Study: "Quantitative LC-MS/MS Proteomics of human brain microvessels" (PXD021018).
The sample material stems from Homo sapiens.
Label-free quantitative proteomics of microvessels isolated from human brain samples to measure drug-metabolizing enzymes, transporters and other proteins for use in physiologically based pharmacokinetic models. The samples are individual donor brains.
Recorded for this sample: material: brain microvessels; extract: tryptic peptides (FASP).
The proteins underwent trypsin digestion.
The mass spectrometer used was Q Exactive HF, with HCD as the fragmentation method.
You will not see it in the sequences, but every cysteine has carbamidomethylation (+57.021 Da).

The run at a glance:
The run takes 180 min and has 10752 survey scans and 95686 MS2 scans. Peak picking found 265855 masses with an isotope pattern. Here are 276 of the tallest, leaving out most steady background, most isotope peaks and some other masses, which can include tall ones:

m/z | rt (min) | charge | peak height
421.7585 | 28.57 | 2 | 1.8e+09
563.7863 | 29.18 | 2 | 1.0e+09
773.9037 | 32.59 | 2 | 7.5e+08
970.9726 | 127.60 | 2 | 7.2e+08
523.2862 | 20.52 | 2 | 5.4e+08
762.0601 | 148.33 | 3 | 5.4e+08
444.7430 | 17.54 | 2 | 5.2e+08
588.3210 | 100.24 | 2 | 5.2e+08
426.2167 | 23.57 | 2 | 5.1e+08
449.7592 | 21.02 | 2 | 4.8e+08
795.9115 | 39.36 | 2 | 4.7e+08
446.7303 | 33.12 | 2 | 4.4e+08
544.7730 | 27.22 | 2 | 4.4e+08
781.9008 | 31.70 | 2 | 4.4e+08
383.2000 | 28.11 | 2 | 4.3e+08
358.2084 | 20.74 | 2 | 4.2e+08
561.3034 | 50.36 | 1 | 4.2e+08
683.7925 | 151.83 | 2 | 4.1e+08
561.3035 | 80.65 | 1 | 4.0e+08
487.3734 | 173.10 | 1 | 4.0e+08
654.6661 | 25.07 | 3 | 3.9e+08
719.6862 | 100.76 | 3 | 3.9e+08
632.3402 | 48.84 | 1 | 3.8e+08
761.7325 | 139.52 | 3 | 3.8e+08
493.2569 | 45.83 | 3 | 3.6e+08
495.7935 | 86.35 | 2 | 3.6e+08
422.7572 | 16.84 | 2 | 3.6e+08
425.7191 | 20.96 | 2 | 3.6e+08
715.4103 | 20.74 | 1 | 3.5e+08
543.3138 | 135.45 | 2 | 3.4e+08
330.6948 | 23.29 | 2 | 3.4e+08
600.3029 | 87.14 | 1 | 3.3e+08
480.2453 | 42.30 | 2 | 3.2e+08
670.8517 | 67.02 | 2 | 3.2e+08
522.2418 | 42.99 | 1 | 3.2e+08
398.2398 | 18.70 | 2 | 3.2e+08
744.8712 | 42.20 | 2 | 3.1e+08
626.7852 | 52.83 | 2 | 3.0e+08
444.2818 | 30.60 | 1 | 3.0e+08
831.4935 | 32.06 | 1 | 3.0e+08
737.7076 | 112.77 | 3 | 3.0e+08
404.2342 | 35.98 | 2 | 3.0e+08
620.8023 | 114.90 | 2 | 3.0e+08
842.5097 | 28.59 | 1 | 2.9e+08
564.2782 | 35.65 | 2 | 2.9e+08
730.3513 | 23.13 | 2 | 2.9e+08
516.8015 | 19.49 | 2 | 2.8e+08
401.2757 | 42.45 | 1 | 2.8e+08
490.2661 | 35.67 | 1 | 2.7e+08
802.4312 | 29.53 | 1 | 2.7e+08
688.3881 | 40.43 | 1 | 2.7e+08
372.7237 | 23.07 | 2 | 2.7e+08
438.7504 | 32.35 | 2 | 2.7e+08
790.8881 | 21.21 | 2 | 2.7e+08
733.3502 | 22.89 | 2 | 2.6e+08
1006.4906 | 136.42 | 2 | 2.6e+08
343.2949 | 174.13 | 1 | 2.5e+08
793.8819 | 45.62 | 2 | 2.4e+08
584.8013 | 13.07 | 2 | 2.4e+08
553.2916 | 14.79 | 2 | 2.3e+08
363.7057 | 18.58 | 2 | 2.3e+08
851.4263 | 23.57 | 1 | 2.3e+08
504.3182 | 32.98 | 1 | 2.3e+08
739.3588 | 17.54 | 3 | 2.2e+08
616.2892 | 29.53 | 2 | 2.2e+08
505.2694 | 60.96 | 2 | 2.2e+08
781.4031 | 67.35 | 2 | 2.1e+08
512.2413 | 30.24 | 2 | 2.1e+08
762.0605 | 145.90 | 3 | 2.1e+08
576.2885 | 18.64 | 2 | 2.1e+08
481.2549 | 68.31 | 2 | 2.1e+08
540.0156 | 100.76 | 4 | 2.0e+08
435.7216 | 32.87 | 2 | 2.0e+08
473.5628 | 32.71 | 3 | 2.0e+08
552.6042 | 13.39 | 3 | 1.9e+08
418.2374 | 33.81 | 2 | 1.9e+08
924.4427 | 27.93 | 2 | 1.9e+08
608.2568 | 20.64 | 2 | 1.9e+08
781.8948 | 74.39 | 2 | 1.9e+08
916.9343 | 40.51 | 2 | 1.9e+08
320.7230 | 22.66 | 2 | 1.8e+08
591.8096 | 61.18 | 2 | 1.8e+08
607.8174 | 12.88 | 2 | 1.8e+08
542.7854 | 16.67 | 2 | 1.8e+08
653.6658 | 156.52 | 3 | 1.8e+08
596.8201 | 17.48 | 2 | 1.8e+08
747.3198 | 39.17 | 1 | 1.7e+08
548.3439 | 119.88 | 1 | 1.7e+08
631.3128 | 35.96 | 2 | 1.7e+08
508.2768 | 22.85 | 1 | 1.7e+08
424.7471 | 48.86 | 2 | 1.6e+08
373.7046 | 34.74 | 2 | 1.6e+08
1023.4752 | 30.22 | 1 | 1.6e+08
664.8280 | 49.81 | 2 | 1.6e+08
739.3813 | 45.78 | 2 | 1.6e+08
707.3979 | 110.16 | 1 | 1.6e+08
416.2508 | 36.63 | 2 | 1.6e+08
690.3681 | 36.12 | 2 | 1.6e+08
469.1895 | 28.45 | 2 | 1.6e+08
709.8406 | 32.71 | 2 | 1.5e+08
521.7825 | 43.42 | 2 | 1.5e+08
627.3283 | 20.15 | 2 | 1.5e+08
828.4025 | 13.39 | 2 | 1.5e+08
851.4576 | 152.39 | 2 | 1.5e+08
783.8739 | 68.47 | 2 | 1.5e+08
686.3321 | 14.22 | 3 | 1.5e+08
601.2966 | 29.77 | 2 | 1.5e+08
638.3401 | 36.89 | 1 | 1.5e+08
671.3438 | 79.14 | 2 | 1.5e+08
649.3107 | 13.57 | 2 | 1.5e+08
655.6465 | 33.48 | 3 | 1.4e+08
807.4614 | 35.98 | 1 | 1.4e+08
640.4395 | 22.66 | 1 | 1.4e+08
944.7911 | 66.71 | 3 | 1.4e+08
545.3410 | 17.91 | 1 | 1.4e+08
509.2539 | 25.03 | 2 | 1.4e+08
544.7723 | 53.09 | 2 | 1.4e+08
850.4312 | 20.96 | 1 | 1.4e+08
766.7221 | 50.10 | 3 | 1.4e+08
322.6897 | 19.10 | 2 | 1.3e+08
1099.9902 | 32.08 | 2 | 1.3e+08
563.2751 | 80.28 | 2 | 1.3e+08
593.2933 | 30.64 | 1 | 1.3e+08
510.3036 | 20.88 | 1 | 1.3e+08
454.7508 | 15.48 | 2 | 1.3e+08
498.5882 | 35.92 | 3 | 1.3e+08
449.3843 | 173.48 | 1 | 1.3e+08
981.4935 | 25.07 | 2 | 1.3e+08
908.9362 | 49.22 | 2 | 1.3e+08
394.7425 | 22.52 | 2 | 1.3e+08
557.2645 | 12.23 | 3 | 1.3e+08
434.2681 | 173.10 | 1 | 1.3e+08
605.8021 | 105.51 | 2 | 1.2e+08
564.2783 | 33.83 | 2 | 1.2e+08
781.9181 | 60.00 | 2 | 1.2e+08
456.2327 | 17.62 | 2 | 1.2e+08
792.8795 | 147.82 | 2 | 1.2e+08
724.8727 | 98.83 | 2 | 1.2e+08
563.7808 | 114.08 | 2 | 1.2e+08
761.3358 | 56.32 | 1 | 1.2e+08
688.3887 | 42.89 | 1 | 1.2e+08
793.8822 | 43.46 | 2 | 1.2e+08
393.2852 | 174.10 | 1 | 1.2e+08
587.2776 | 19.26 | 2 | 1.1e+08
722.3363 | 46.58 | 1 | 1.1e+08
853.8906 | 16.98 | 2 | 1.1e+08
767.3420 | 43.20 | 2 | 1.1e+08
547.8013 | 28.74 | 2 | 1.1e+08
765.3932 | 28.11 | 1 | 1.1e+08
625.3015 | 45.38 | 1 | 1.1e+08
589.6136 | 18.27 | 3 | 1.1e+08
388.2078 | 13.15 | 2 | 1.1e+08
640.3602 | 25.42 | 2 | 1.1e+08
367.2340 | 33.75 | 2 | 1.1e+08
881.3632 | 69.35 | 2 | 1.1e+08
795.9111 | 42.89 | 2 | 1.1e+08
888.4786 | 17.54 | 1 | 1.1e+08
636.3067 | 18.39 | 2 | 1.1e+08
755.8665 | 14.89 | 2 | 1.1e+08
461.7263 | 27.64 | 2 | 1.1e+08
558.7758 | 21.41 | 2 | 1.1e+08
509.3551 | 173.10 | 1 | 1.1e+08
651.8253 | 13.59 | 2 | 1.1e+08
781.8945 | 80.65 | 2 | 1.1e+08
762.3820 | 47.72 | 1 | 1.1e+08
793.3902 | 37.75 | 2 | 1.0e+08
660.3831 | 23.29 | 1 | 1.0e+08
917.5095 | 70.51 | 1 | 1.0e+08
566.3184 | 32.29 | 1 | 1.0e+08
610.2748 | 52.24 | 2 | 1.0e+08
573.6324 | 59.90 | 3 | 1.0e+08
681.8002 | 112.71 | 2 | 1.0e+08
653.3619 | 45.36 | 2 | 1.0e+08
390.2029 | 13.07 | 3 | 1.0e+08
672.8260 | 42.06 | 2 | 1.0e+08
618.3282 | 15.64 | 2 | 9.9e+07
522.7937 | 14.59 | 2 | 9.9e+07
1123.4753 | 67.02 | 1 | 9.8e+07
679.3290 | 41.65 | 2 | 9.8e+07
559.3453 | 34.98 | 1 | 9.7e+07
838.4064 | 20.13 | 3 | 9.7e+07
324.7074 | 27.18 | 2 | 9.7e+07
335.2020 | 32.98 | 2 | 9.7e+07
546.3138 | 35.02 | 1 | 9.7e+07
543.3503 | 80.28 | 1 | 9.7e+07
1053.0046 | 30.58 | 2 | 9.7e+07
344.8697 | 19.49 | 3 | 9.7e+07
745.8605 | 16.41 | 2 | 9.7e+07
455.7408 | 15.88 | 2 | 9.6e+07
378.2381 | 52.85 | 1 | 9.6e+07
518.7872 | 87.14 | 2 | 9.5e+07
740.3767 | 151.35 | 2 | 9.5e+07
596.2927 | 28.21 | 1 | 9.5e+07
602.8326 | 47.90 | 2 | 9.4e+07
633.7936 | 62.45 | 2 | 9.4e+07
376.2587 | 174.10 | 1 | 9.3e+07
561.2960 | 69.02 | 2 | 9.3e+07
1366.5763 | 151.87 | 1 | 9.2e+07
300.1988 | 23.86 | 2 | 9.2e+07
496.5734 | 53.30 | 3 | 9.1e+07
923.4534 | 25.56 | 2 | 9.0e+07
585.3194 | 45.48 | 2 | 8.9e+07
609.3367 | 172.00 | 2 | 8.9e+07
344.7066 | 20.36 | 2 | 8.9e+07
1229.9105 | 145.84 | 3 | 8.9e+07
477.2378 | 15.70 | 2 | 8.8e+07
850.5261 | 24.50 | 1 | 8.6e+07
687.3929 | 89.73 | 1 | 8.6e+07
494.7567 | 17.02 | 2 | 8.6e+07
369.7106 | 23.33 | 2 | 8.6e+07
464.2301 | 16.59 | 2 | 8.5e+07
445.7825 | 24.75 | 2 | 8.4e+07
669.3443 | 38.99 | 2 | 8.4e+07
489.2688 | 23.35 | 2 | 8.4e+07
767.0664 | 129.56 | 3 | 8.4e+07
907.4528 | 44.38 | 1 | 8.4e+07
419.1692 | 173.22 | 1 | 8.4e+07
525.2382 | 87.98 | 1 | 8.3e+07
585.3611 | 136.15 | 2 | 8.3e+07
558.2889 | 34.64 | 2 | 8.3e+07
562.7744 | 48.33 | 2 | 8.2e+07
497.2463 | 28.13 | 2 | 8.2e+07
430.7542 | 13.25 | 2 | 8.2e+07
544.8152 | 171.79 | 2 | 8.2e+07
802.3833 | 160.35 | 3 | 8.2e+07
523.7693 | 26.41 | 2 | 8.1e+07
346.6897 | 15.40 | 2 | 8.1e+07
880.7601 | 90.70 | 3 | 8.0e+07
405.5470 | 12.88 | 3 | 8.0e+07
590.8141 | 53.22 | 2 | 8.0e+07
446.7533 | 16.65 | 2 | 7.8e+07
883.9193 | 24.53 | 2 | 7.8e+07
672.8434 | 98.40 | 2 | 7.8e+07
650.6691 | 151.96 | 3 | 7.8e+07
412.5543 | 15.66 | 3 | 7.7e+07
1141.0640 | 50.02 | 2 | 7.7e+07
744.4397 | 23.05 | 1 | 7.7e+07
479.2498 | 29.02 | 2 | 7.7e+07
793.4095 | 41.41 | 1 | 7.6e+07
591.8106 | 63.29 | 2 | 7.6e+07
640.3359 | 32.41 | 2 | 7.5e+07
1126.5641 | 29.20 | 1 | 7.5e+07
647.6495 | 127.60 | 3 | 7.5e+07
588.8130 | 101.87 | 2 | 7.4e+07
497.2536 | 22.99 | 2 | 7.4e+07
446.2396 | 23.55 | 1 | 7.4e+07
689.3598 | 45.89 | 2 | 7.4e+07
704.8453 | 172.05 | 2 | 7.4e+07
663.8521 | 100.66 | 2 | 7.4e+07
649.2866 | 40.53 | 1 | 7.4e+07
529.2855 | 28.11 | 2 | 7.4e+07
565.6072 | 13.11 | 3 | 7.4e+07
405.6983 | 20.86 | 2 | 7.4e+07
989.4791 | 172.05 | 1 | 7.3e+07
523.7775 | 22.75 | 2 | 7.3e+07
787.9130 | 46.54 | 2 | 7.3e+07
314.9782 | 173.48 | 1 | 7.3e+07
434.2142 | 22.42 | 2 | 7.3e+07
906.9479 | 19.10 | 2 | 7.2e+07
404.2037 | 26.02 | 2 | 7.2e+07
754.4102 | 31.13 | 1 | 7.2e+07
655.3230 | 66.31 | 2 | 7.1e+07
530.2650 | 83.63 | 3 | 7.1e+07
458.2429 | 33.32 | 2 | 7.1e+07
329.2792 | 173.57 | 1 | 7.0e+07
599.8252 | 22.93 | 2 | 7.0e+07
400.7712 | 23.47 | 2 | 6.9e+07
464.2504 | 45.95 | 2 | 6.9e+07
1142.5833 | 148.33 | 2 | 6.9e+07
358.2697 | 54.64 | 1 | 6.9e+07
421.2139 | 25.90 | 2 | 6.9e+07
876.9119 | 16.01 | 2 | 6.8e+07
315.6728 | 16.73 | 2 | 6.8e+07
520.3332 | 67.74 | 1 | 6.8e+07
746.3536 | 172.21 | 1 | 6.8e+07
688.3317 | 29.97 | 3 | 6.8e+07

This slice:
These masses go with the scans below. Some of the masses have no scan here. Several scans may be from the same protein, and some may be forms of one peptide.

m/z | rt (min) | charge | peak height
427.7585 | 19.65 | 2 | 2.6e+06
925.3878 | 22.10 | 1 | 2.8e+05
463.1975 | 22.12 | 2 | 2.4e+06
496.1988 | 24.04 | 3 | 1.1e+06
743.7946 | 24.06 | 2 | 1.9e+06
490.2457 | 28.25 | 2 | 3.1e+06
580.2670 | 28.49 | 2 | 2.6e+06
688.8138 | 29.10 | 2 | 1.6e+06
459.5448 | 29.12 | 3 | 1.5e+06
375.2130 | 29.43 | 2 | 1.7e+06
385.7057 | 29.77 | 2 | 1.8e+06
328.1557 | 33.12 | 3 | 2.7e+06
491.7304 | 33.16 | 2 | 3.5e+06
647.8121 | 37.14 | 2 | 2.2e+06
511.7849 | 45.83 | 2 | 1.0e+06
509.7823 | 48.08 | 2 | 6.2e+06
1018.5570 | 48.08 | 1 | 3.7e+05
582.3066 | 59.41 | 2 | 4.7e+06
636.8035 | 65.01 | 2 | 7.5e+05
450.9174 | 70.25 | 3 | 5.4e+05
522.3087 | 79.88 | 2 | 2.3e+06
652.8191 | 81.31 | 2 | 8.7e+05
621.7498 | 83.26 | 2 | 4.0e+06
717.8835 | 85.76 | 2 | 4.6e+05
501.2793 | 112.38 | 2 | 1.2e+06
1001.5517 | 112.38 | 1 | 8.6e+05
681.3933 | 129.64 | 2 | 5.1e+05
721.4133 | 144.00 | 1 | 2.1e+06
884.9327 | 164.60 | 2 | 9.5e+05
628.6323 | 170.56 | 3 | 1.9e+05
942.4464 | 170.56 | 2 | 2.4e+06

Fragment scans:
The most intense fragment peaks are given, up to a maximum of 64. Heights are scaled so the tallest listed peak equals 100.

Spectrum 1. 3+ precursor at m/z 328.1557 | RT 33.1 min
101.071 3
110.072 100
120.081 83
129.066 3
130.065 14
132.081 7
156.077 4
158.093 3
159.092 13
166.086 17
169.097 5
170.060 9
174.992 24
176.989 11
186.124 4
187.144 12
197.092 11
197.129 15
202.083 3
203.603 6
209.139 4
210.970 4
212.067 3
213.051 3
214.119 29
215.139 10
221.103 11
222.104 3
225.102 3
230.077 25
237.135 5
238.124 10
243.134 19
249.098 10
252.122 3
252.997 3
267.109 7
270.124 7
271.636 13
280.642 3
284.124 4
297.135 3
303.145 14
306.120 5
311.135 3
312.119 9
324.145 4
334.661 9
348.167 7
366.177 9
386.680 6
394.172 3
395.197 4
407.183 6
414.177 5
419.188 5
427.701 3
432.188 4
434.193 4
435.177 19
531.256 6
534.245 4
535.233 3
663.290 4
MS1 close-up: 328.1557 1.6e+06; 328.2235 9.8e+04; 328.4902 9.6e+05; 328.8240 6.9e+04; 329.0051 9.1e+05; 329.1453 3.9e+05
Annotated peaks: y1 +F at 166.086 | y2 +H at 303.145 | y3 +E at 432.188 | y4 +V at 531.256 | y5²⁺ +H at 334.661 | y6²⁺ +W at 427.701 | y3-H2O at 414.177 | b2-H2O at 297.135 | b3-H2O at 434.193 | b3-NH3 at 435.177 | b4-NH3 at 534.245 | b5-NH3 at 663.290 | a1 at 101.071 | internal HV-CO at 209.139 | internal HV at 237.135 | internal EH-H2O at 249.098 | internal EH at 267.109 | internal WH at 324.145 | internal HVE-H2O at 348.167 | internal HVE at 366.177 | Imm-H at 110.072 | Imm-F at 120.081 | Imm-W at 159.092
Proposed sequence: QWHVEHF [very high]

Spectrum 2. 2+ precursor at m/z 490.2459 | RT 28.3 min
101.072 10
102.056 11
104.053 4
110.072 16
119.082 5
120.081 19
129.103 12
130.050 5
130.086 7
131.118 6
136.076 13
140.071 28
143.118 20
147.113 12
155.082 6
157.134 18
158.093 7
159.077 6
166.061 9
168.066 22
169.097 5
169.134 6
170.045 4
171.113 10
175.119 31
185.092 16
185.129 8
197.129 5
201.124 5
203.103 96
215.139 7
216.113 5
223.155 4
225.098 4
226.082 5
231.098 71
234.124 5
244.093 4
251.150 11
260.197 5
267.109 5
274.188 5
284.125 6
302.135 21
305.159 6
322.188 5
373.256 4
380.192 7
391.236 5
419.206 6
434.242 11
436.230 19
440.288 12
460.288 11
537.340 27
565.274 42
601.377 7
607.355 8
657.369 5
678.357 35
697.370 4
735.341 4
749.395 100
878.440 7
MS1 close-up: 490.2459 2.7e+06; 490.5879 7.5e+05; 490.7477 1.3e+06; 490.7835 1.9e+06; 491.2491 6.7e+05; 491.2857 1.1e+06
Annotated peaks: y1 +R at 175.119 | y2 +F at 322.188 | y3 +N at 436.230 | y4 +E at 565.274 | y5 +I at 678.357 | y6 +A at 749.395 | y7 +E at 878.440 | b2 +TE at 231.098 | b3 +A at 302.135 | y1-NH3 at 158.093 | y2-NH3 at 305.159 | y3-NH3 at 419.206 | b3-H2O at 284.125 | a2 at 203.103 | internal AI-CO at 157.134 | internal AI at 185.129 | internal EN-H2O at 226.082 | internal EN at 244.093 | Imm-E at 102.056 | Imm-F at 120.081
Proposed sequence: TEAIENFR [very high]

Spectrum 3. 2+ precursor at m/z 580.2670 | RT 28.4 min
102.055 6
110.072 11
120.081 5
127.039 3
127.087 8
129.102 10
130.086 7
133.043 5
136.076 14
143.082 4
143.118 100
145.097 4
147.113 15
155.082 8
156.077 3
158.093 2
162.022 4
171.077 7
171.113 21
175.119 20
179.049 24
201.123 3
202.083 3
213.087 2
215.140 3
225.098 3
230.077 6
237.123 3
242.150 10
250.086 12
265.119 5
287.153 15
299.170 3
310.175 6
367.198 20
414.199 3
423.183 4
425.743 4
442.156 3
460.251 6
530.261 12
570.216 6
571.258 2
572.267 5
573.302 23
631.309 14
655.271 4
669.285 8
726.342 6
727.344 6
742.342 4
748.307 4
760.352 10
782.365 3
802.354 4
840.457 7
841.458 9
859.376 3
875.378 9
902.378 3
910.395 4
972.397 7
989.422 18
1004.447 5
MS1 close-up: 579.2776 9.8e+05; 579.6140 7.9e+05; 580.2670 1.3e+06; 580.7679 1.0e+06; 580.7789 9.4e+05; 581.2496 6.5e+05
Annotated peaks: y1 +K at 147.113 | y2 +Y at 310.175 | y3 +G at 367.198 | y4 +Y at 530.261 | y5 +T at 631.309 | y6 +E at 760.352 | y7 +D at 875.378 | y8 +N at 989.422 | b2 +GL at 171.113 | y1-H2O at 129.102 | y1-NH3 at 130.086 | y6-H2O at 742.342 | y8-NH3 at 972.397 | a2 at 143.118 | precursor-H2O²⁺ at 571.258 | internal ND-CO at 202.083 | internal ND at 230.077 | internal TY-CO at 237.123 | internal TY at 265.119 | Imm-E at 102.055 | Imm-Y at 136.076
Proposed sequence: GLNDETYGYK [very high]

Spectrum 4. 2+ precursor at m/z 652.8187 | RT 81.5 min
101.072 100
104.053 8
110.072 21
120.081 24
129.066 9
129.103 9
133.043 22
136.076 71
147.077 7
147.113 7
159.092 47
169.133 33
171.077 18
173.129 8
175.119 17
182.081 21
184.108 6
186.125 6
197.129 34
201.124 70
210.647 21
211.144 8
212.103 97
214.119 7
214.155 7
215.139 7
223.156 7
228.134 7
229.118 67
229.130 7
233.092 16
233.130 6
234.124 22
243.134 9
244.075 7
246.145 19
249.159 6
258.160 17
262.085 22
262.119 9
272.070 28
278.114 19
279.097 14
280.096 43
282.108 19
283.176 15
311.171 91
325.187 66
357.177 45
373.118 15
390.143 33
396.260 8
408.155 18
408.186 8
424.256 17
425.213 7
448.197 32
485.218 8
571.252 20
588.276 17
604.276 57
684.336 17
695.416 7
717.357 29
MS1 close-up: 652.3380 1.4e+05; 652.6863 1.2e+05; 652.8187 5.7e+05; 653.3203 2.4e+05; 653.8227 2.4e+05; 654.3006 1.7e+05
Annotated peaks: y2 +CT at 280.096 | y3 +Q at 408.155 | y5 +PV at 604.276 | y6 +L at 717.357 | b2 +YN at 278.114 | b5 +PNV at 588.276 | y2-H2O at 262.085 | y3-H2O at 390.143 | b5-NH3 at 571.252 | b6-NH3 at 684.336 | internal PNV at 311.171 | internal PVQ at 325.187 | internal PNVL at 424.256 | internal NPNV at 425.213 | internal PVQC at 485.218 | Imm-Q at 101.072 | Imm-C(cam) at 133.043 | Imm-Y at 136.076
Proposed sequence: YNPNVLPVQCT [very high]

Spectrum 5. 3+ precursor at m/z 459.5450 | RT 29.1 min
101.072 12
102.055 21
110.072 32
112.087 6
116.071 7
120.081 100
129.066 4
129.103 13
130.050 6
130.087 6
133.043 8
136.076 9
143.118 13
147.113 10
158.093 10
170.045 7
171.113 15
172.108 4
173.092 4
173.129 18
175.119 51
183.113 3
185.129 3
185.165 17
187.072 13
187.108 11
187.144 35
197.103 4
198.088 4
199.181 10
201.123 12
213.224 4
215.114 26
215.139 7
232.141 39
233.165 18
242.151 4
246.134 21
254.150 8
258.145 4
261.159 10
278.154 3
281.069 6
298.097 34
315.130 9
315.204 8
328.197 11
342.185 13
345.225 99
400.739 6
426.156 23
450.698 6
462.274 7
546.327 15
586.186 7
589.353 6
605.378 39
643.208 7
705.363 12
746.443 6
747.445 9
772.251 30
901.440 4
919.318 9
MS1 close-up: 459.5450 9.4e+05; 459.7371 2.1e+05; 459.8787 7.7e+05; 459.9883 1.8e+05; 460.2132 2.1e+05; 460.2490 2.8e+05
Annotated peaks: y1 +R at 175.119 | y2 +G at 232.141 | y3 +I at 345.225 | y5 +FI at 605.378 | b2 +CH at 298.097 | b3 +Q at 426.156 | b4 +C at 586.186 | b5 +G at 643.208 | b6 +E at 772.251 | b7 +F at 919.318 | y1-NH3 at 158.093 | y2-NH3 at 215.114 | y3-NH3 at 328.197 | a1 at 133.043 | internal IG-CO at 143.118 | internal IG at 171.113 | internal GE at 187.072 | internal FI-CO at 233.165 | internal FI at 261.159 | Imm-Q at 101.072 | Imm-E at 102.055 | Imm-H at 110.072 | Imm-R-NH3 at 112.087 | Imm-F at 120.081
Proposed sequence: CHQCGEFIIGR [very high]

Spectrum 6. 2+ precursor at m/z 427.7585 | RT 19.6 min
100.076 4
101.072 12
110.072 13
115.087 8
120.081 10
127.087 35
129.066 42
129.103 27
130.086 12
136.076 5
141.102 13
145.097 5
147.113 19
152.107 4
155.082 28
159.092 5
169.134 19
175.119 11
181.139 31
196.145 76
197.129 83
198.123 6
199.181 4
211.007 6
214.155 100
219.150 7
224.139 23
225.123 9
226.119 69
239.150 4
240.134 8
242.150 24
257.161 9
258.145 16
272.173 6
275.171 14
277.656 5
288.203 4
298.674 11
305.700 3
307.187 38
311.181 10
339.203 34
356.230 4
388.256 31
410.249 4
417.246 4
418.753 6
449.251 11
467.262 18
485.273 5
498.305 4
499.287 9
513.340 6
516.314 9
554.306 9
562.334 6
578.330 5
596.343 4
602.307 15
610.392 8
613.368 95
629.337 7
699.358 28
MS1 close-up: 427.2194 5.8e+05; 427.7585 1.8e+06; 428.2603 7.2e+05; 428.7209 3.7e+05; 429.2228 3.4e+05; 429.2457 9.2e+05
Annotated peaks: y1 +K at 147.113 | y2 +Q at 275.171 | y3 +I at 388.256 | y4 +Q at 516.314 | y5 +P at 613.368 | y5²⁺ at 307.187 | b2 +QI at 242.150 | b3 +P at 339.203 | b4 +Q at 467.262 | y1-H2O at 129.103 | y1-NH3 at 130.086 | y2-H2O at 257.161 | y2-NH3 at 258.145 | y4-H2O at 498.305 | y4-NH3 at 499.287 | y5-NH3 at 596.343 | y5-NH3²⁺ at 298.674 | b2-H2O at 224.139 | b2-NH3 at 225.123 | b4-H2O at 449.251 | b5-H2O at 562.334 | a1 at 101.072 | a2 at 214.155 | precursor-H2O²⁺ at 418.753 | internal PQ-CO at 198.123 | internal PQ at 226.119
Proposed sequence: QIPQIQK [very high]

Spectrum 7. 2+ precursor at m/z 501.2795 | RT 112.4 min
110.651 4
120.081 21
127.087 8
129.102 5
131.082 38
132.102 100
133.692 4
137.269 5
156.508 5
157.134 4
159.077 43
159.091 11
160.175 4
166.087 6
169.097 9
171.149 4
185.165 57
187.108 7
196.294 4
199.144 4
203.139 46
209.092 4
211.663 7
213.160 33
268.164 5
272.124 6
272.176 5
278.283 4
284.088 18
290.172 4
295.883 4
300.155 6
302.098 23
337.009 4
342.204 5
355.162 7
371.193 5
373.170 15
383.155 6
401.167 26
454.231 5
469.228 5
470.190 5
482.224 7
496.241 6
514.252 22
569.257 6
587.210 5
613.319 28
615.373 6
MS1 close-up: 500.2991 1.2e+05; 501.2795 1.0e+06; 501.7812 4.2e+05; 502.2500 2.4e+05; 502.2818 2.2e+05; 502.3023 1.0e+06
Annotated peaks: y1 +L at 132.102 | y2 +A at 203.139 | y3 +S at 290.172 | b2 +VI at 213.160 | b3 +E at 342.204 | b5 +GD at 514.252 | b6 +V at 613.319 | b5-H2O at 496.241 | a2 at 185.165 | internal SA-CO at 131.082 | internal SA at 159.077 | internal VS-H2O at 169.097 | internal VV-CO at 171.149 | internal VS at 187.108 | internal VV at 199.144 | internal GDV at 272.124 | internal EGD-H2O at 284.088 | internal IEG at 300.155 | internal EGD at 302.098 | internal GDVV at 371.193 | internal EGDV at 401.167
Proposed sequence: VIEGDVVSAL [very high]

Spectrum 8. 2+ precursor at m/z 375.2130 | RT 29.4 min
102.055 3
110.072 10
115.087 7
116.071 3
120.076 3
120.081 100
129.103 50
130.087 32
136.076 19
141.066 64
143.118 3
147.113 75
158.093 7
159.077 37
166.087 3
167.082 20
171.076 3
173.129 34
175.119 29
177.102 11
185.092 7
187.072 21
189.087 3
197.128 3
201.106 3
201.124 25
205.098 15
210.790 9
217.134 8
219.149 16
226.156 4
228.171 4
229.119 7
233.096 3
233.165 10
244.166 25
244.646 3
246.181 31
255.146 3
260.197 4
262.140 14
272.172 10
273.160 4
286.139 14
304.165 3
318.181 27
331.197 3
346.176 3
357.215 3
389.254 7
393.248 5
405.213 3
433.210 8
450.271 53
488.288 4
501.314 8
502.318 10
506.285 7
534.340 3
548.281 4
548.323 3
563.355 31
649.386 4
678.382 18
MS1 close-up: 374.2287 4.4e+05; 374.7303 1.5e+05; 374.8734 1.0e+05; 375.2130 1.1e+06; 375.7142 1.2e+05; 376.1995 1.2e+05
Annotated peaks: y1 +K at 147.113 | y2 +V at 246.181 | y3 +F at 393.248 | y4 +G at 450.271 | y5 +I at 563.355 | y6 +D at 678.382 | b2 +AD at 187.072 | y1-H2O at 129.103 | y1-NH3 at 130.087 | y2-H2O at 228.171 | a2 at 159.077 | internal GF-CO at 177.102 | internal DI-CO at 201.124 | internal GF at 205.098 | internal DI at 229.119 | internal DIG at 286.139 | internal GFV at 304.165 | internal IGF at 318.181 | internal DIGF at 433.210 | Imm-F at 120.081
Proposed sequence: ADIGFVK [low]; else ADLGFVK [low]
The I/L forms fit the peaks equally well.

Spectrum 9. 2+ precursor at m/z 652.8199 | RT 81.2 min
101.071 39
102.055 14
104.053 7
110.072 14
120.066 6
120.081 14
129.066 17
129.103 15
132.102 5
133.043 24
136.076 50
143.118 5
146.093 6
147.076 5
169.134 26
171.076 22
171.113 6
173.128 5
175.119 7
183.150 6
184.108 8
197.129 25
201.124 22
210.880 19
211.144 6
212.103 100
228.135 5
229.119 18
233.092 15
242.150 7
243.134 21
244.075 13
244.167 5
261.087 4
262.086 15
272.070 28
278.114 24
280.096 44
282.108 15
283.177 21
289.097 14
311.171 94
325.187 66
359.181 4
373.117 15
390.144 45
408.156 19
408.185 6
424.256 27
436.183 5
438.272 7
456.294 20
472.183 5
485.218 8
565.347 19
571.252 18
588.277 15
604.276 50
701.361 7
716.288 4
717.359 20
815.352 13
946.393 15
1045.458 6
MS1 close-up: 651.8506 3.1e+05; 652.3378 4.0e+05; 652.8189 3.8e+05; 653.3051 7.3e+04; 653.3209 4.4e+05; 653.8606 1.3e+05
The same precursor as scan 4 and at about the same time. The peaks in common include that scan's b2, b5, y2, y3, y5 and y6.
Annotated peaks: y1 +T at 120.066 | y2 +C at 280.096 | y3 +Q at 408.156 | y5 +PV at 604.276 | y6 +L at 717.359 | b2 +YN at 278.114 | b5 +PNV at 588.277 | b6 +L at 701.361 | y1-H2O at 102.055 | y2-H2O at 262.086 | y3-H2O at 390.144 | b2-NH3 at 261.087 | b4-NH3 at 472.183 | b5-NH3 at 571.252 | internal PNV at 311.171 | internal PVQ at 325.187 | internal PNVL at 424.256 | internal LPVQ at 438.272 | internal PVQC at 485.218 | Imm-Q at 101.071 | Imm-C(cam) at 133.043 | Imm-Y at 136.076
Proposed sequence: YNPNVLPVQCT [very high]

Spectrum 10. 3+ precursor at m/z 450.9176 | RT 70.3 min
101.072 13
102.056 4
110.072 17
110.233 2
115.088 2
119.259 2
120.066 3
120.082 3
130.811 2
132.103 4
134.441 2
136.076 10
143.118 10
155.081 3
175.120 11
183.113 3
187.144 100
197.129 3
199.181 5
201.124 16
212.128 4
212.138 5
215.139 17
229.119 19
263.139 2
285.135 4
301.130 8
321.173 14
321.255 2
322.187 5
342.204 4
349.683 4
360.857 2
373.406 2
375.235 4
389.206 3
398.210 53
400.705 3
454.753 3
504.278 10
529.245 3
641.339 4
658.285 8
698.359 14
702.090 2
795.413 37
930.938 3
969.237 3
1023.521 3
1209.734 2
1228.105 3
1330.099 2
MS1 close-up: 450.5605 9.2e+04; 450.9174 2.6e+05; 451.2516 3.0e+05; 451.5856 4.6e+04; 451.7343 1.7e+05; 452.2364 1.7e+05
Annotated peaks: y1 +R at 175.120 | y3 +SL at 375.235 | y4 +E at 504.278 | y5 +H at 641.339 | y5²⁺ at 321.173 | y6 +G at 698.359 | y6²⁺ at 349.683 | y7 +P at 795.413 | y7²⁺ at 398.210 | y8²⁺ +L at 454.753 | y9 +D at 1023.521 | b2 +TL at 215.139 | y7-H2O²⁺ at 389.206 | b2-H2O at 197.129 | a2 at 187.144 | internal PG at 155.081 | internal SL-H2O at 183.113 | internal SL at 201.124 | internal ID at 229.119 | internal LID at 342.204 | Imm-E at 102.056 | Imm-H at 110.072
Proposed sequence: TLIDLPGHESLR [very high]

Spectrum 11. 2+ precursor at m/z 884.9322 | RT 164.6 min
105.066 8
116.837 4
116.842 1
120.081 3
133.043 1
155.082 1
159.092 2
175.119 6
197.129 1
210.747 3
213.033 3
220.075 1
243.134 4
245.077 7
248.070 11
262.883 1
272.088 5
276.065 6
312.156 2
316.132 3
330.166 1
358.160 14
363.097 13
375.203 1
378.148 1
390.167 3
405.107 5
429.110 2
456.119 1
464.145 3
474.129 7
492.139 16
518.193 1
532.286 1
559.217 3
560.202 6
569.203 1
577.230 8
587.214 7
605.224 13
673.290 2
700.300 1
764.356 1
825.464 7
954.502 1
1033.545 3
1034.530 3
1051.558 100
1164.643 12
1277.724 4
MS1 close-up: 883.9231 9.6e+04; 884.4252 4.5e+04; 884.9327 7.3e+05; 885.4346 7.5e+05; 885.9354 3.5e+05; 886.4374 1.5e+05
Annotated peaks: y1 +R at 175.119 | y6 at 825.464 | y7 +E at 954.502 | y8 +P at 1051.558 | y9 +I at 1164.643 | y10 +L at 1277.724 | b2 +SC at 248.070 | b3 +D at 363.097 | b4 +E at 492.139 | b5 +L at 605.224 | y4-NH3 at 532.286 | y8-H2O at 1033.545 | y8-NH3 at 1034.530 | b4-H2O at 474.129 | b5-H2O at 587.214 | b6-H2O at 700.300 | a2 at 220.075 | a4 at 464.145 | a5 at 577.230 | internal EL at 243.134 | internal DE at 245.077 | internal CD at 276.065 | internal DEL at 358.160 | internal LNF at 375.203 | internal PEY at 390.167 | internal CDE at 405.107 | internal CDEL at 518.193 | internal PEYLNF at 764.356 | Imm-F at 120.081 | Imm-C(cam) at 133.043
Proposed sequence: SCDELIPEYLNFIR [very high]

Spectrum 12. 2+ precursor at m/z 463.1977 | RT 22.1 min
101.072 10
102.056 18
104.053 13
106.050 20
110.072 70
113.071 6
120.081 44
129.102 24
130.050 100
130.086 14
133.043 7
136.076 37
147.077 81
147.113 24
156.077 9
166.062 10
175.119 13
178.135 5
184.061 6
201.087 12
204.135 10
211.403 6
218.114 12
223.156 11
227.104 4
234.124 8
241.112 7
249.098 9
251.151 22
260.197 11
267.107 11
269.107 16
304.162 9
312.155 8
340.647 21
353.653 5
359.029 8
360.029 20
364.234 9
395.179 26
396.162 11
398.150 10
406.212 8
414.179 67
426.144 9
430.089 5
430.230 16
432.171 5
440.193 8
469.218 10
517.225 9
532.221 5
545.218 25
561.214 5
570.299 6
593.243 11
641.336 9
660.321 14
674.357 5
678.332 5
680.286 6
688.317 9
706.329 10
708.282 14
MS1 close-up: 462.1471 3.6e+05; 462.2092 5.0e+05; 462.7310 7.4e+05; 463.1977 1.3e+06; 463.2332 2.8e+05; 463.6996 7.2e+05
Annotated peaks: y1 +Q at 147.077 | y2 +A at 218.114 | b3 +FEH at 414.179 | b4 +M at 545.218 | b5 +Y at 708.282 | y1-NH3 at 130.050 | y2-NH3 at 201.087 | b3-H2O at 396.162 | a4 at 517.225 | a5 at 680.286 | internal HM-CO at 241.112 | internal EH-H2O at 249.098 | internal EH at 267.107 | internal HM at 269.107 | internal EHM at 398.150 | internal HMY at 432.171 | internal EHMY at 561.214 | Imm-Q at 101.072 | Imm-E at 102.056 | Imm-M at 104.053 | Imm-H at 110.072 | Imm-F at 120.081 | Imm-Y at 136.076
Proposed sequence: FEHMYAQ [high]

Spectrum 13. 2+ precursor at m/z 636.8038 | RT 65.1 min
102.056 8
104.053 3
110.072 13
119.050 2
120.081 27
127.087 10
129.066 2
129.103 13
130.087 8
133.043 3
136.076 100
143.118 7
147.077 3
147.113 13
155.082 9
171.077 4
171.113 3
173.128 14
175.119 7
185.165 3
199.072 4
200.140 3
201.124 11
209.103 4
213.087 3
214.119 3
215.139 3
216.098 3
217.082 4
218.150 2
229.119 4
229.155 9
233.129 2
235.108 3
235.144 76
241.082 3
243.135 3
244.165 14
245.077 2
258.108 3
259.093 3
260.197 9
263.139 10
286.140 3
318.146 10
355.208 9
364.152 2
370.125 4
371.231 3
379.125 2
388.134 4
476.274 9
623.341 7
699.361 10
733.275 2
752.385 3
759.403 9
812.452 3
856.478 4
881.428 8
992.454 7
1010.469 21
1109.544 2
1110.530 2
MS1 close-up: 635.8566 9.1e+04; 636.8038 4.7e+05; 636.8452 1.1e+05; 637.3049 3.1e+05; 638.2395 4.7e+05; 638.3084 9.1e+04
Annotated peaks: y1 +K at 147.113 | y2 +I at 260.197 | y4 +SE at 476.274 | y5 +F at 623.341 | y6 +E at 752.385 | y7 +E at 881.428 | y8 +E at 1010.469 | y9 +V at 1109.544 | b2 +YV at 263.139 | y1-H2O at 129.103 | y1-NH3 at 130.087 | y3-H2O at 371.231 | y8-H2O at 992.454 | a2 at 235.144 | internal SE-H2O at 199.072 | internal VE-CO at 201.124 | internal EI-CO at 215.139 | internal SE at 217.082 | internal VE at 229.119 | internal FS at 235.108 | internal EE-H2O at 241.082 | internal EI at 243.135 | internal EE at 259.093 | internal EFS at 364.152 | internal EEE-H2O at 370.125 | internal EEE at 388.134 | Imm-E at 102.056 | Imm-F at 120.081 | Imm-Y at 136.076
Proposed sequence: YVEEEFSEIK [very high]

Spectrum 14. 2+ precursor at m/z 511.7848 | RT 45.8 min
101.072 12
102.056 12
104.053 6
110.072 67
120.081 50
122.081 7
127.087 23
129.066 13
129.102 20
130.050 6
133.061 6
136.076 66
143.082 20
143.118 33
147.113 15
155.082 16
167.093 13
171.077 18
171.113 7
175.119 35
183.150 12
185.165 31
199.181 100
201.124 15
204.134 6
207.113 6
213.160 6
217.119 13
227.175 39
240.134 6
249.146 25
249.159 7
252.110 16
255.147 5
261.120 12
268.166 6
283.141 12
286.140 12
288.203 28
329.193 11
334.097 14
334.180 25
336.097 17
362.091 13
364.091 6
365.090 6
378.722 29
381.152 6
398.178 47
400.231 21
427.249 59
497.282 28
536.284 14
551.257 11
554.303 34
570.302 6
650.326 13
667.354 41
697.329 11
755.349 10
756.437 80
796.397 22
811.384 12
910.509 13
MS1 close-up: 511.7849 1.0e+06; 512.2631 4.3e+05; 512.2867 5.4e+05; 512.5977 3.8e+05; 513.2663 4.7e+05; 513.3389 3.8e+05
Annotated peaks: y2 +NQ at 261.120 | y3 +H at 398.178 | y6 +DAI at 697.329 | y7 +V at 796.397 | b2 +LL at 227.175 | y1-H2O at 129.066 | y1-NH3 at 130.050 | y3-NH3 at 381.152 | y5-NH3²⁺ at 283.141 | a2 at 199.181 | internal VDA at 286.140 | Imm-Q at 101.072 | Imm-H at 110.072
Proposed sequence: LLVDAIHNQ [moderate]

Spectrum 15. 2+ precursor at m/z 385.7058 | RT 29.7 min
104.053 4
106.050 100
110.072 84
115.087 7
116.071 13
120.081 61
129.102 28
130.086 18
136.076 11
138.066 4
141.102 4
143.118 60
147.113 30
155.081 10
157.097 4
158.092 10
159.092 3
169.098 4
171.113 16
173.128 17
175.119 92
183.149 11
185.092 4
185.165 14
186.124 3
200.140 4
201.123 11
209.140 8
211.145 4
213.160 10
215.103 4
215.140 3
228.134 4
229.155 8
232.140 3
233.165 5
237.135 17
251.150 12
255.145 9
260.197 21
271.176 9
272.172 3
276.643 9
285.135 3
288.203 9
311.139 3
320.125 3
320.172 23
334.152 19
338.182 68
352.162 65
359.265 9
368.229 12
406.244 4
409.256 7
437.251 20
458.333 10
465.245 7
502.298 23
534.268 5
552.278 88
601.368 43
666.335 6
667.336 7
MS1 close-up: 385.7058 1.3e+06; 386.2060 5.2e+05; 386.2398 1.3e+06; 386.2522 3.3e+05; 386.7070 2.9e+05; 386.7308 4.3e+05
Annotated peaks: y1 +S at 106.050 | b2 +HV at 237.135 | b4 +LS at 437.251 | b5 +D at 552.278 | b5²⁺ at 276.643 | y2-H2O at 201.123 | a2 at 209.140 | a4 at 409.256 | Imm-H at 110.072
Proposed sequence: HVLSDLS [high]

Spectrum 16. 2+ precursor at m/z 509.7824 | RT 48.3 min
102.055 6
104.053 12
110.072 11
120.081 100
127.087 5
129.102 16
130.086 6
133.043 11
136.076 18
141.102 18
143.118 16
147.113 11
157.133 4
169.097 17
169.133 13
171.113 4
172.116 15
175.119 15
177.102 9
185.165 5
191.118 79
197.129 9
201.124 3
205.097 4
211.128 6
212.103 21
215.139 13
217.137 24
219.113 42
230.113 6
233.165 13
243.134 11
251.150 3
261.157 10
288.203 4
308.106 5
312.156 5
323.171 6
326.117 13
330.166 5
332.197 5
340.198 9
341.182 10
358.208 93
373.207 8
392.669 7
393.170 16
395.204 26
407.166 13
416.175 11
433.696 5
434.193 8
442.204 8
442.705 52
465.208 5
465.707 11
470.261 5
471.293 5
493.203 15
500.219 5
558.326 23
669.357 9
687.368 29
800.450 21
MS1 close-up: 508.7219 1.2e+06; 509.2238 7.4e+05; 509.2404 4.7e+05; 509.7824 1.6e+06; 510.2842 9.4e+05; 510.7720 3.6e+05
Annotated peaks: y1 +K at 147.113 | y2 +N at 261.157 | y3 +P at 358.208 | y4 +L at 471.293 | y5 +S at 558.326 | y6 +E at 687.368 | y7 +I at 800.450 | b2 +AF at 219.113 | b3 +I at 332.197 | y1-H2O at 129.102 | y1-NH3 at 130.086 | y3-H2O at 340.198 | y3-NH3 at 341.182 | y6-H2O at 669.357 | a2 at 191.118 | internal SL at 201.124 | internal PN at 212.103 | internal IE-CO at 215.139 | internal IE at 243.134 | internal IES-H2O at 312.156 | internal IES at 330.166 | Imm-E at 102.055 | Imm-F at 120.081
Proposed sequence: AFIESLPNK [very high]

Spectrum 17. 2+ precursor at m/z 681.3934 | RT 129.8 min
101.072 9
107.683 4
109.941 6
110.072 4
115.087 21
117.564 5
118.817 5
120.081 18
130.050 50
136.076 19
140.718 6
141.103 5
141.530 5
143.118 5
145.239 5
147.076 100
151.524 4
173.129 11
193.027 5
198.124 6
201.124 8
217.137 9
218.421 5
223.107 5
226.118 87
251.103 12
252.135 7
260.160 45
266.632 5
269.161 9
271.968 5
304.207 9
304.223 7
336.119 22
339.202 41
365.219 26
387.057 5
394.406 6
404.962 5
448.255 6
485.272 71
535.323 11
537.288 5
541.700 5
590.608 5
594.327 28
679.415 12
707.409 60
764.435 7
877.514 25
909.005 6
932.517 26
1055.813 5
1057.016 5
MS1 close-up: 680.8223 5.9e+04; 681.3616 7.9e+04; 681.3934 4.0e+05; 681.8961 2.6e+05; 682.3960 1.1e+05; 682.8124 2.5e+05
Annotated peaks: y1 +Q at 147.076 | y2 +I at 260.160 | y4 +PQ at 485.272 | b4 at 365.219 | b6 +GL at 535.323 | b8 +TQ at 764.435 | b9 +I at 877.514 | y1-NH3 at 130.050 | a2 at 143.118 | internal PPG at 252.135 | internal QIP at 339.202 | internal PPGLTQ at 594.327 | Imm-Q at 101.072
Proposed sequence: VAPPGLTQIPQIQ [very high]

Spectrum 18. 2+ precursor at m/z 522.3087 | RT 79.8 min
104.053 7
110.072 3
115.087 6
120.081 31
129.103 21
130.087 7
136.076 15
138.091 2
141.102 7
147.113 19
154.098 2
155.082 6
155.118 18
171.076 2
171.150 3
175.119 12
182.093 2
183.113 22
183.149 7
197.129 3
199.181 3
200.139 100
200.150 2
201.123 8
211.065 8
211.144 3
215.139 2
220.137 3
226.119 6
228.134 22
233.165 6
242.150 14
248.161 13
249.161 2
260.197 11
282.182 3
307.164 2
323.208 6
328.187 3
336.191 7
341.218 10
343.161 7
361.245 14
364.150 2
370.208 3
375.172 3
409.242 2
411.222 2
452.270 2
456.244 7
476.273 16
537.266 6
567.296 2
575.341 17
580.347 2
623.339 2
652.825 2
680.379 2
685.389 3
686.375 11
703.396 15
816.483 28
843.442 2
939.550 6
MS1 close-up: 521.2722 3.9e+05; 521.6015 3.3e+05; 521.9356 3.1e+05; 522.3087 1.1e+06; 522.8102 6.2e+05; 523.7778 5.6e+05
Annotated peaks: y1 +K at 147.113 | y2 +T at 248.161 | y3 +L at 361.245 | y4 +D at 476.273 | y5 +V at 575.341 | y6 +Q at 703.396 | y7 +L at 816.483 | b2 +NL at 228.134 | b3 +L at 341.218 | y1-H2O at 129.103 | y1-NH3 at 130.087 | y6-H2O at 685.389 | y6-NH3 at 686.375 | b3-H2O at 323.208 | a2 at 200.139 | internal LT-H2O at 197.129 | internal LT at 215.139 | internal LQ at 242.150 | internal VDL at 328.187 | internal QVD at 343.161 | internal LQVD at 456.244
Proposed sequence: NLLQVDLTK [very high]

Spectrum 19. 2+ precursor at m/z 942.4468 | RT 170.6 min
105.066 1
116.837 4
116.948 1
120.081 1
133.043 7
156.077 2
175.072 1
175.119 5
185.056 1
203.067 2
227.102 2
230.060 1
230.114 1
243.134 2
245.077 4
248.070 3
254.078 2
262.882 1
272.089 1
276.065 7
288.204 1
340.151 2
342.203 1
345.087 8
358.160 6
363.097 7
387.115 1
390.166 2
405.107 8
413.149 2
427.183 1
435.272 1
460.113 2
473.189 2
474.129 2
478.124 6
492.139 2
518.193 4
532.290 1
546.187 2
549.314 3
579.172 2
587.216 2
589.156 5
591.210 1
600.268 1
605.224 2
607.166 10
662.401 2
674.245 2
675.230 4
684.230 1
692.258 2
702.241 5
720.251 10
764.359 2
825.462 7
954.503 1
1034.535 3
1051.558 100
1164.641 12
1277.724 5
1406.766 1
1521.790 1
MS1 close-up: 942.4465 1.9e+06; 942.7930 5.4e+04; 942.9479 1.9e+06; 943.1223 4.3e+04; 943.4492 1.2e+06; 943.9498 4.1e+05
Against scan 11, the neutral mass is about 115.03 Da heavier. Recurring here: scan 11's y1, y6, y7, y8, y9 and y10. Moved by the same mass: scan 11's b2 to 363.097 (b3 here), b3 to 478.124 (b4 here), b4 to 607.166 (b5 here), b5 to 720.251 (b6 here).
Annotated peaks: y1 +R at 175.119 | y2 +I at 288.204 | y3 +F at 435.272 | y4 +N at 549.314 | y5 +L at 662.401 | y6 +Y at 825.462 | y7 +E at 954.503 | y8 +P at 1051.558 | y9 +I at 1164.641 | y10 +L at 1277.724 | y11 +E at 1406.766 | y12 +D at 1521.790 | b2 +DS at 203.067 | b3 +C at 363.097 | b4 +D at 478.124 | b5 +E at 607.166 | b6 +L at 720.251 | y4-NH3 at 532.290 | y8-NH3 at 1034.535 | b2-H2O at 185.056 | b3-H2O at 345.087 | b4-H2O at 460.113 | b5-H2O at 589.156 | b6-H2O at 702.241 | a2 at 175.072 | a5 at 579.172 | a6 at 692.258 | internal PE at 227.102 | internal SC-H2O at 230.060 | internal EL at 243.134 | internal DE at 245.077 | internal SC at 248.070 | internal CD at 276.065 | internal DEL-H2O at 340.151 | internal DEL at 358.160 | internal PEY at 390.166 | internal CDE at 405.107 | internal SCDE at 492.139 | internal CDEL at 518.193 | internal PEYLNF at 764.359 | Imm-F at 120.081 | Imm-C(cam) at 133.043
Proposed sequence: DSCDELIPEYLNFIR [very high]

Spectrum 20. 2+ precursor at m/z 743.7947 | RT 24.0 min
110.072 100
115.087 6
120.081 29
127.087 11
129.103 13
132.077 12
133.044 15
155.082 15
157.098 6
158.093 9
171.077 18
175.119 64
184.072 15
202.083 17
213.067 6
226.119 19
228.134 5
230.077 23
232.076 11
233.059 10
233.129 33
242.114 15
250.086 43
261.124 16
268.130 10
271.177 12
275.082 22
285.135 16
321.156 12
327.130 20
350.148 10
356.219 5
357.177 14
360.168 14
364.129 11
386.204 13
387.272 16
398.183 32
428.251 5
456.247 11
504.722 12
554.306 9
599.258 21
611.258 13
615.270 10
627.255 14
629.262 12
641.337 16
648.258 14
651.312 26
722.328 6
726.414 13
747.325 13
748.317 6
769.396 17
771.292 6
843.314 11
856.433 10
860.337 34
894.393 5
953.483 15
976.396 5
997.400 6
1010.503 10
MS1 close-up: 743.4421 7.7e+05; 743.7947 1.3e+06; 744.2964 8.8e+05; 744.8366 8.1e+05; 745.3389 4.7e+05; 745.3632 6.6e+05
Annotated peaks: y2 +CA at 250.086 | y3 +N at 364.129 | y5 +HF at 648.258 | y7 +PD at 860.337 | y8 +H at 997.400 | y10²⁺ +PY at 629.262 | b2 +ND at 230.077 | b3 +P at 327.130 | b5 +YH at 627.255 | b8 +PDH at 976.396 | y2-H2O at 232.076 | y7-NH3 at 843.314 | a2 at 202.083 | a5 at 599.258 | internal HPD at 350.148 | internal PYH at 398.183 | internal PDHFN at 611.258 | internal PYHPDH at 747.325 | internal PDHFNC at 771.292 | Imm-H at 110.072 | Imm-F at 120.081 | Imm-C(cam) at 133.044
Proposed sequence: NDPYHPDHFNCA [very high]

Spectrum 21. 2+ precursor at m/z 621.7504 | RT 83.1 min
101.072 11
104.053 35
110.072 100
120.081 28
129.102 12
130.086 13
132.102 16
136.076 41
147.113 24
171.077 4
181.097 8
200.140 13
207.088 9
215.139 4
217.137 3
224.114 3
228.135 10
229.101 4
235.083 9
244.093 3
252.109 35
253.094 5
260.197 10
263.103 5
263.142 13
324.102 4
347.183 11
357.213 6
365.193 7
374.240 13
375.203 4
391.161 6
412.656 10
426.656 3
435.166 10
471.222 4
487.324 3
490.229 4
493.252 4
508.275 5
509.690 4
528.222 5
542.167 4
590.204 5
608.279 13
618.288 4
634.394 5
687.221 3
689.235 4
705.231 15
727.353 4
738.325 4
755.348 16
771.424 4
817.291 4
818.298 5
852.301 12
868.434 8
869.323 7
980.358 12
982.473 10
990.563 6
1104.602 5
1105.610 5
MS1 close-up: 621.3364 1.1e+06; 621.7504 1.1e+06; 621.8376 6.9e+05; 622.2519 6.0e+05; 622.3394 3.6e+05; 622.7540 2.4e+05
Annotated peaks: y1 +L at 132.102 | y2 +M at 263.142 | b2 +YC at 324.102 | b4 +EH at 590.204 | b5 +D at 705.231 | b6 +F at 852.301 | b6²⁺ at 426.656 | b7 +Q at 980.358 | b5-H2O at 687.221 | internal HD at 253.094 | internal DF at 263.103 | internal DFQ at 391.161 | internal HDFQ at 528.222 | internal CEHD at 542.167 | Imm-Q at 101.072 | Imm-M at 104.053 | Imm-H at 110.072 | Imm-F at 120.081 | Imm-Y at 136.076
Proposed sequence: YCEHDFQML [very high]

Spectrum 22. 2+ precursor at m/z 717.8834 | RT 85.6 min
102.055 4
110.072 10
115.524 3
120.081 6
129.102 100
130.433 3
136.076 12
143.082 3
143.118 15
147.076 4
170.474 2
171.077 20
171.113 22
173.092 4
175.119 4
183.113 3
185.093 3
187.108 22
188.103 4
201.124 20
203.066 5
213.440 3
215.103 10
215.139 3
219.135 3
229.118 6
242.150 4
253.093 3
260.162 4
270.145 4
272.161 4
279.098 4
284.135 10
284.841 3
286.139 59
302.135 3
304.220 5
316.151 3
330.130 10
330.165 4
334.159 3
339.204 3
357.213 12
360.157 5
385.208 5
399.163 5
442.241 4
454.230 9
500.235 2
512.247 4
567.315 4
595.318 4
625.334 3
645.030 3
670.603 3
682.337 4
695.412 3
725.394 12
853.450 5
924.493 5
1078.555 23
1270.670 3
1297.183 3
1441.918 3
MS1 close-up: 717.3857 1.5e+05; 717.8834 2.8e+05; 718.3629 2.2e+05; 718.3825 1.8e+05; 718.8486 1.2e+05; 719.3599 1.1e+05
Annotated peaks: y1 +Q at 147.076 | y2 +H at 284.135 | y3 +D at 399.163 | y4 +I at 512.247 | y5 +L at 625.334 | y9 at 1078.555 | b2 +DL at 229.118 | b3 +K at 357.213 | y10-NH3²⁺ at 595.318 | b3-H2O at 339.204 | b10-H2O²⁺ at 567.315 | b11-H2O at 1270.670 | a2 at 201.124 | internal PENL at 454.230 | Imm-E at 102.055 | Imm-H at 110.072
Proposed sequence: DLKPENLLIDHQ [very high]

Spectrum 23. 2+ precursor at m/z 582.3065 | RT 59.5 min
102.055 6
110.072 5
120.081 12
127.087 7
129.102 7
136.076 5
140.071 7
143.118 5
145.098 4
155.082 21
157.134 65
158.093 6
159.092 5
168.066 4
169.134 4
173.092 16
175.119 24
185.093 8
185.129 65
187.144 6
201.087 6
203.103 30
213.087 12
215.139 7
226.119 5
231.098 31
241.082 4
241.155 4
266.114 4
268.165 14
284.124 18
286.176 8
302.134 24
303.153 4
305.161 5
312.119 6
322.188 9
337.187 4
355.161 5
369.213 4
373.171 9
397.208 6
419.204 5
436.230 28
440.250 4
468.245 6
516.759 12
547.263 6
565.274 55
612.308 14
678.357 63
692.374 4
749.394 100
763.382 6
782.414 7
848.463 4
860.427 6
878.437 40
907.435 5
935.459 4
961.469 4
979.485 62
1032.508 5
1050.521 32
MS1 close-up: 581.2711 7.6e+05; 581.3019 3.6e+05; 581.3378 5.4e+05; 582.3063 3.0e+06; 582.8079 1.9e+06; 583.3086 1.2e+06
Compared with scan 2, the neutral mass is about 184.12 Da heavier. Shared peaks include scan 2's y1, y2, y3, y4, y5, y6 and y7.
Annotated peaks: y1 +R at 175.119 | y2 +F at 322.188 | y3 +N at 436.230 | y4 +E at 565.274 | y5 +I at 678.357 | y6 +A at 749.394 | y7 +E at 878.437 | y8 +T at 979.485 | y9 +A at 1050.521 | b2 +IA at 185.129 | b3 +T at 286.176 | y1-NH3 at 158.093 | y2-NH3 at 305.161 | y3-NH3 at 419.204 | y4-H2O at 547.263 | y7-H2O at 860.427 | y8-H2O at 961.469 | y9-H2O at 1032.508 | y9-H2O²⁺ at 516.759 | b3-H2O at 268.165 | b4-H2O at 397.208 | b5-H2O at 468.245 | a2 at 157.134 | internal AT-CO at 145.098 | internal AT-H2O at 155.082 | internal AT at 173.092 | internal EA at 201.087 | internal TE-CO at 203.103 | internal TE-H2O at 213.087 | internal TE at 231.098 | internal ATE-H2O at 284.124 | internal ATE at 302.134 | internal ATEA at 373.171 | Imm-E at 102.055 | Imm-F at 120.081
Proposed sequence: IATEAIENFR [very high]

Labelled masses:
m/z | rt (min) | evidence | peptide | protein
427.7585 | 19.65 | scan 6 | QIPQIQK | ATP1B1
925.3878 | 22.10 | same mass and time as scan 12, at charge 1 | FEHMYAQ | ABCB1
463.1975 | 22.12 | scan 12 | FEHMYAQ | ABCB1
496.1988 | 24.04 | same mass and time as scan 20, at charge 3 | NDPYHPDHFNCA | LIMS1 (or a close relative)
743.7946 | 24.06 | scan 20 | NDPYHPDHFNCA | LIMS1 (or a close relative)
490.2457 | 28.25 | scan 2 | TEAIENFR | ABCB1
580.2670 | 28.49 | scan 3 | GLNDETYGYK | ATP1B1
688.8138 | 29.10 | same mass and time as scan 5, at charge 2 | CHQCGEFIIGR | LIMS1 (or a close relative)
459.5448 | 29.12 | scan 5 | CHQCGEFIIGR | LIMS1 (or a close relative)
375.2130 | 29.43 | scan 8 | ADIGFVK (I or L uncertain) | LIMS1 (or a close relative)
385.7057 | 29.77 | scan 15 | HVLSDLS | UFSP2
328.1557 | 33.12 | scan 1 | QWHVEHF | LIMS1 (or a close relative)
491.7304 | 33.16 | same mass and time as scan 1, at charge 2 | QWHVEHF | LIMS1 (or a close relative)
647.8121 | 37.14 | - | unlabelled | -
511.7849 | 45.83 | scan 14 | LLVDAIHNQ (uncertain) | UFSP2, if the peptide is right
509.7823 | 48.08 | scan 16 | AFIESLPNK | ABCB1
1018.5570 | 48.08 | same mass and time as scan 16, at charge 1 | AFIESLPNK | ABCB1
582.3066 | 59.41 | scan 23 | IATEAIENFR | ABCB1
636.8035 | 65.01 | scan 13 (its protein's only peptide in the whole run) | YVEEEFSEIK | SLC16A2 (rests on one peptide)
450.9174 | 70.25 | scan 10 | TLIDLPGHESLR | SRPRB
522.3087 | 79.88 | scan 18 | NLLQVDLTK | PRKACB (or a close relative)
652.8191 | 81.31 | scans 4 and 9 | YNPNVLPVQCT | ATP1B1
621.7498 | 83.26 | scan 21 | YCEHDFQML | LIMS1 (or a close relative)
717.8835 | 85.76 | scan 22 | DLKPENLLIDHQ | PRKACB
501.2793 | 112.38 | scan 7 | VIEGDVVSAL | LIMS1 (or a close relative)
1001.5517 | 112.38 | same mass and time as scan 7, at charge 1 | VIEGDVVSAL | LIMS1 (or a close relative)
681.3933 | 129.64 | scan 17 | VAPPGLTQIPQIQ | ATP1B1
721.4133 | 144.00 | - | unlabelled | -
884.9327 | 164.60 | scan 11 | SCDELIPEYLNFIR | HSP90AB1
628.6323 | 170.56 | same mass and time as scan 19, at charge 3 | DSCDELIPEYLNFIR | HSP90AB1
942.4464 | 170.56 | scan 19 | DSCDELIPEYLNFIR | HSP90AB1

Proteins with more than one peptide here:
- Scans 1, 5, 7, 8, 20 and 21: 6 peptides of LIM and senescent cell antigen-like-containing domain protein 1 (LIMS1, P48059). These scans cover residues 58-66, 71-81, 105-111, 151-162, 211-217 and 258-267 of its 325 residues. Each could also come from a close relative.
- Scans 2, 12, 16 and 23: 4 peptides of ATP-dependent translocase ABCB1 (ABCB1, P08183). These scans cover residues 896-905, 916-922 and 1156-1164 of its 1280 residues.
- Scans 3, 4, 6, 9 and 17: 4 peptides of Sodium/potassium-transporting ATPase subunit beta-1 (ATP1B1, P05026). These scans cover residues 72-85, 161-170 and 204-214 of its 303 residues.
- Scans 11 and 19: 2 peptides of Heat shock protein HSP 90-beta (HSP90AB1, P08238). These scans cover residues 364-378 of its 724 residues.
- Scans 18 and 22: 2 peptides of cAMP-dependent protein kinase catalytic subunit beta (PRKACB, P22694). These scans cover residues 167-178 and 272-280 of its 351 residues. 1 of the peptides could also come from a close relative.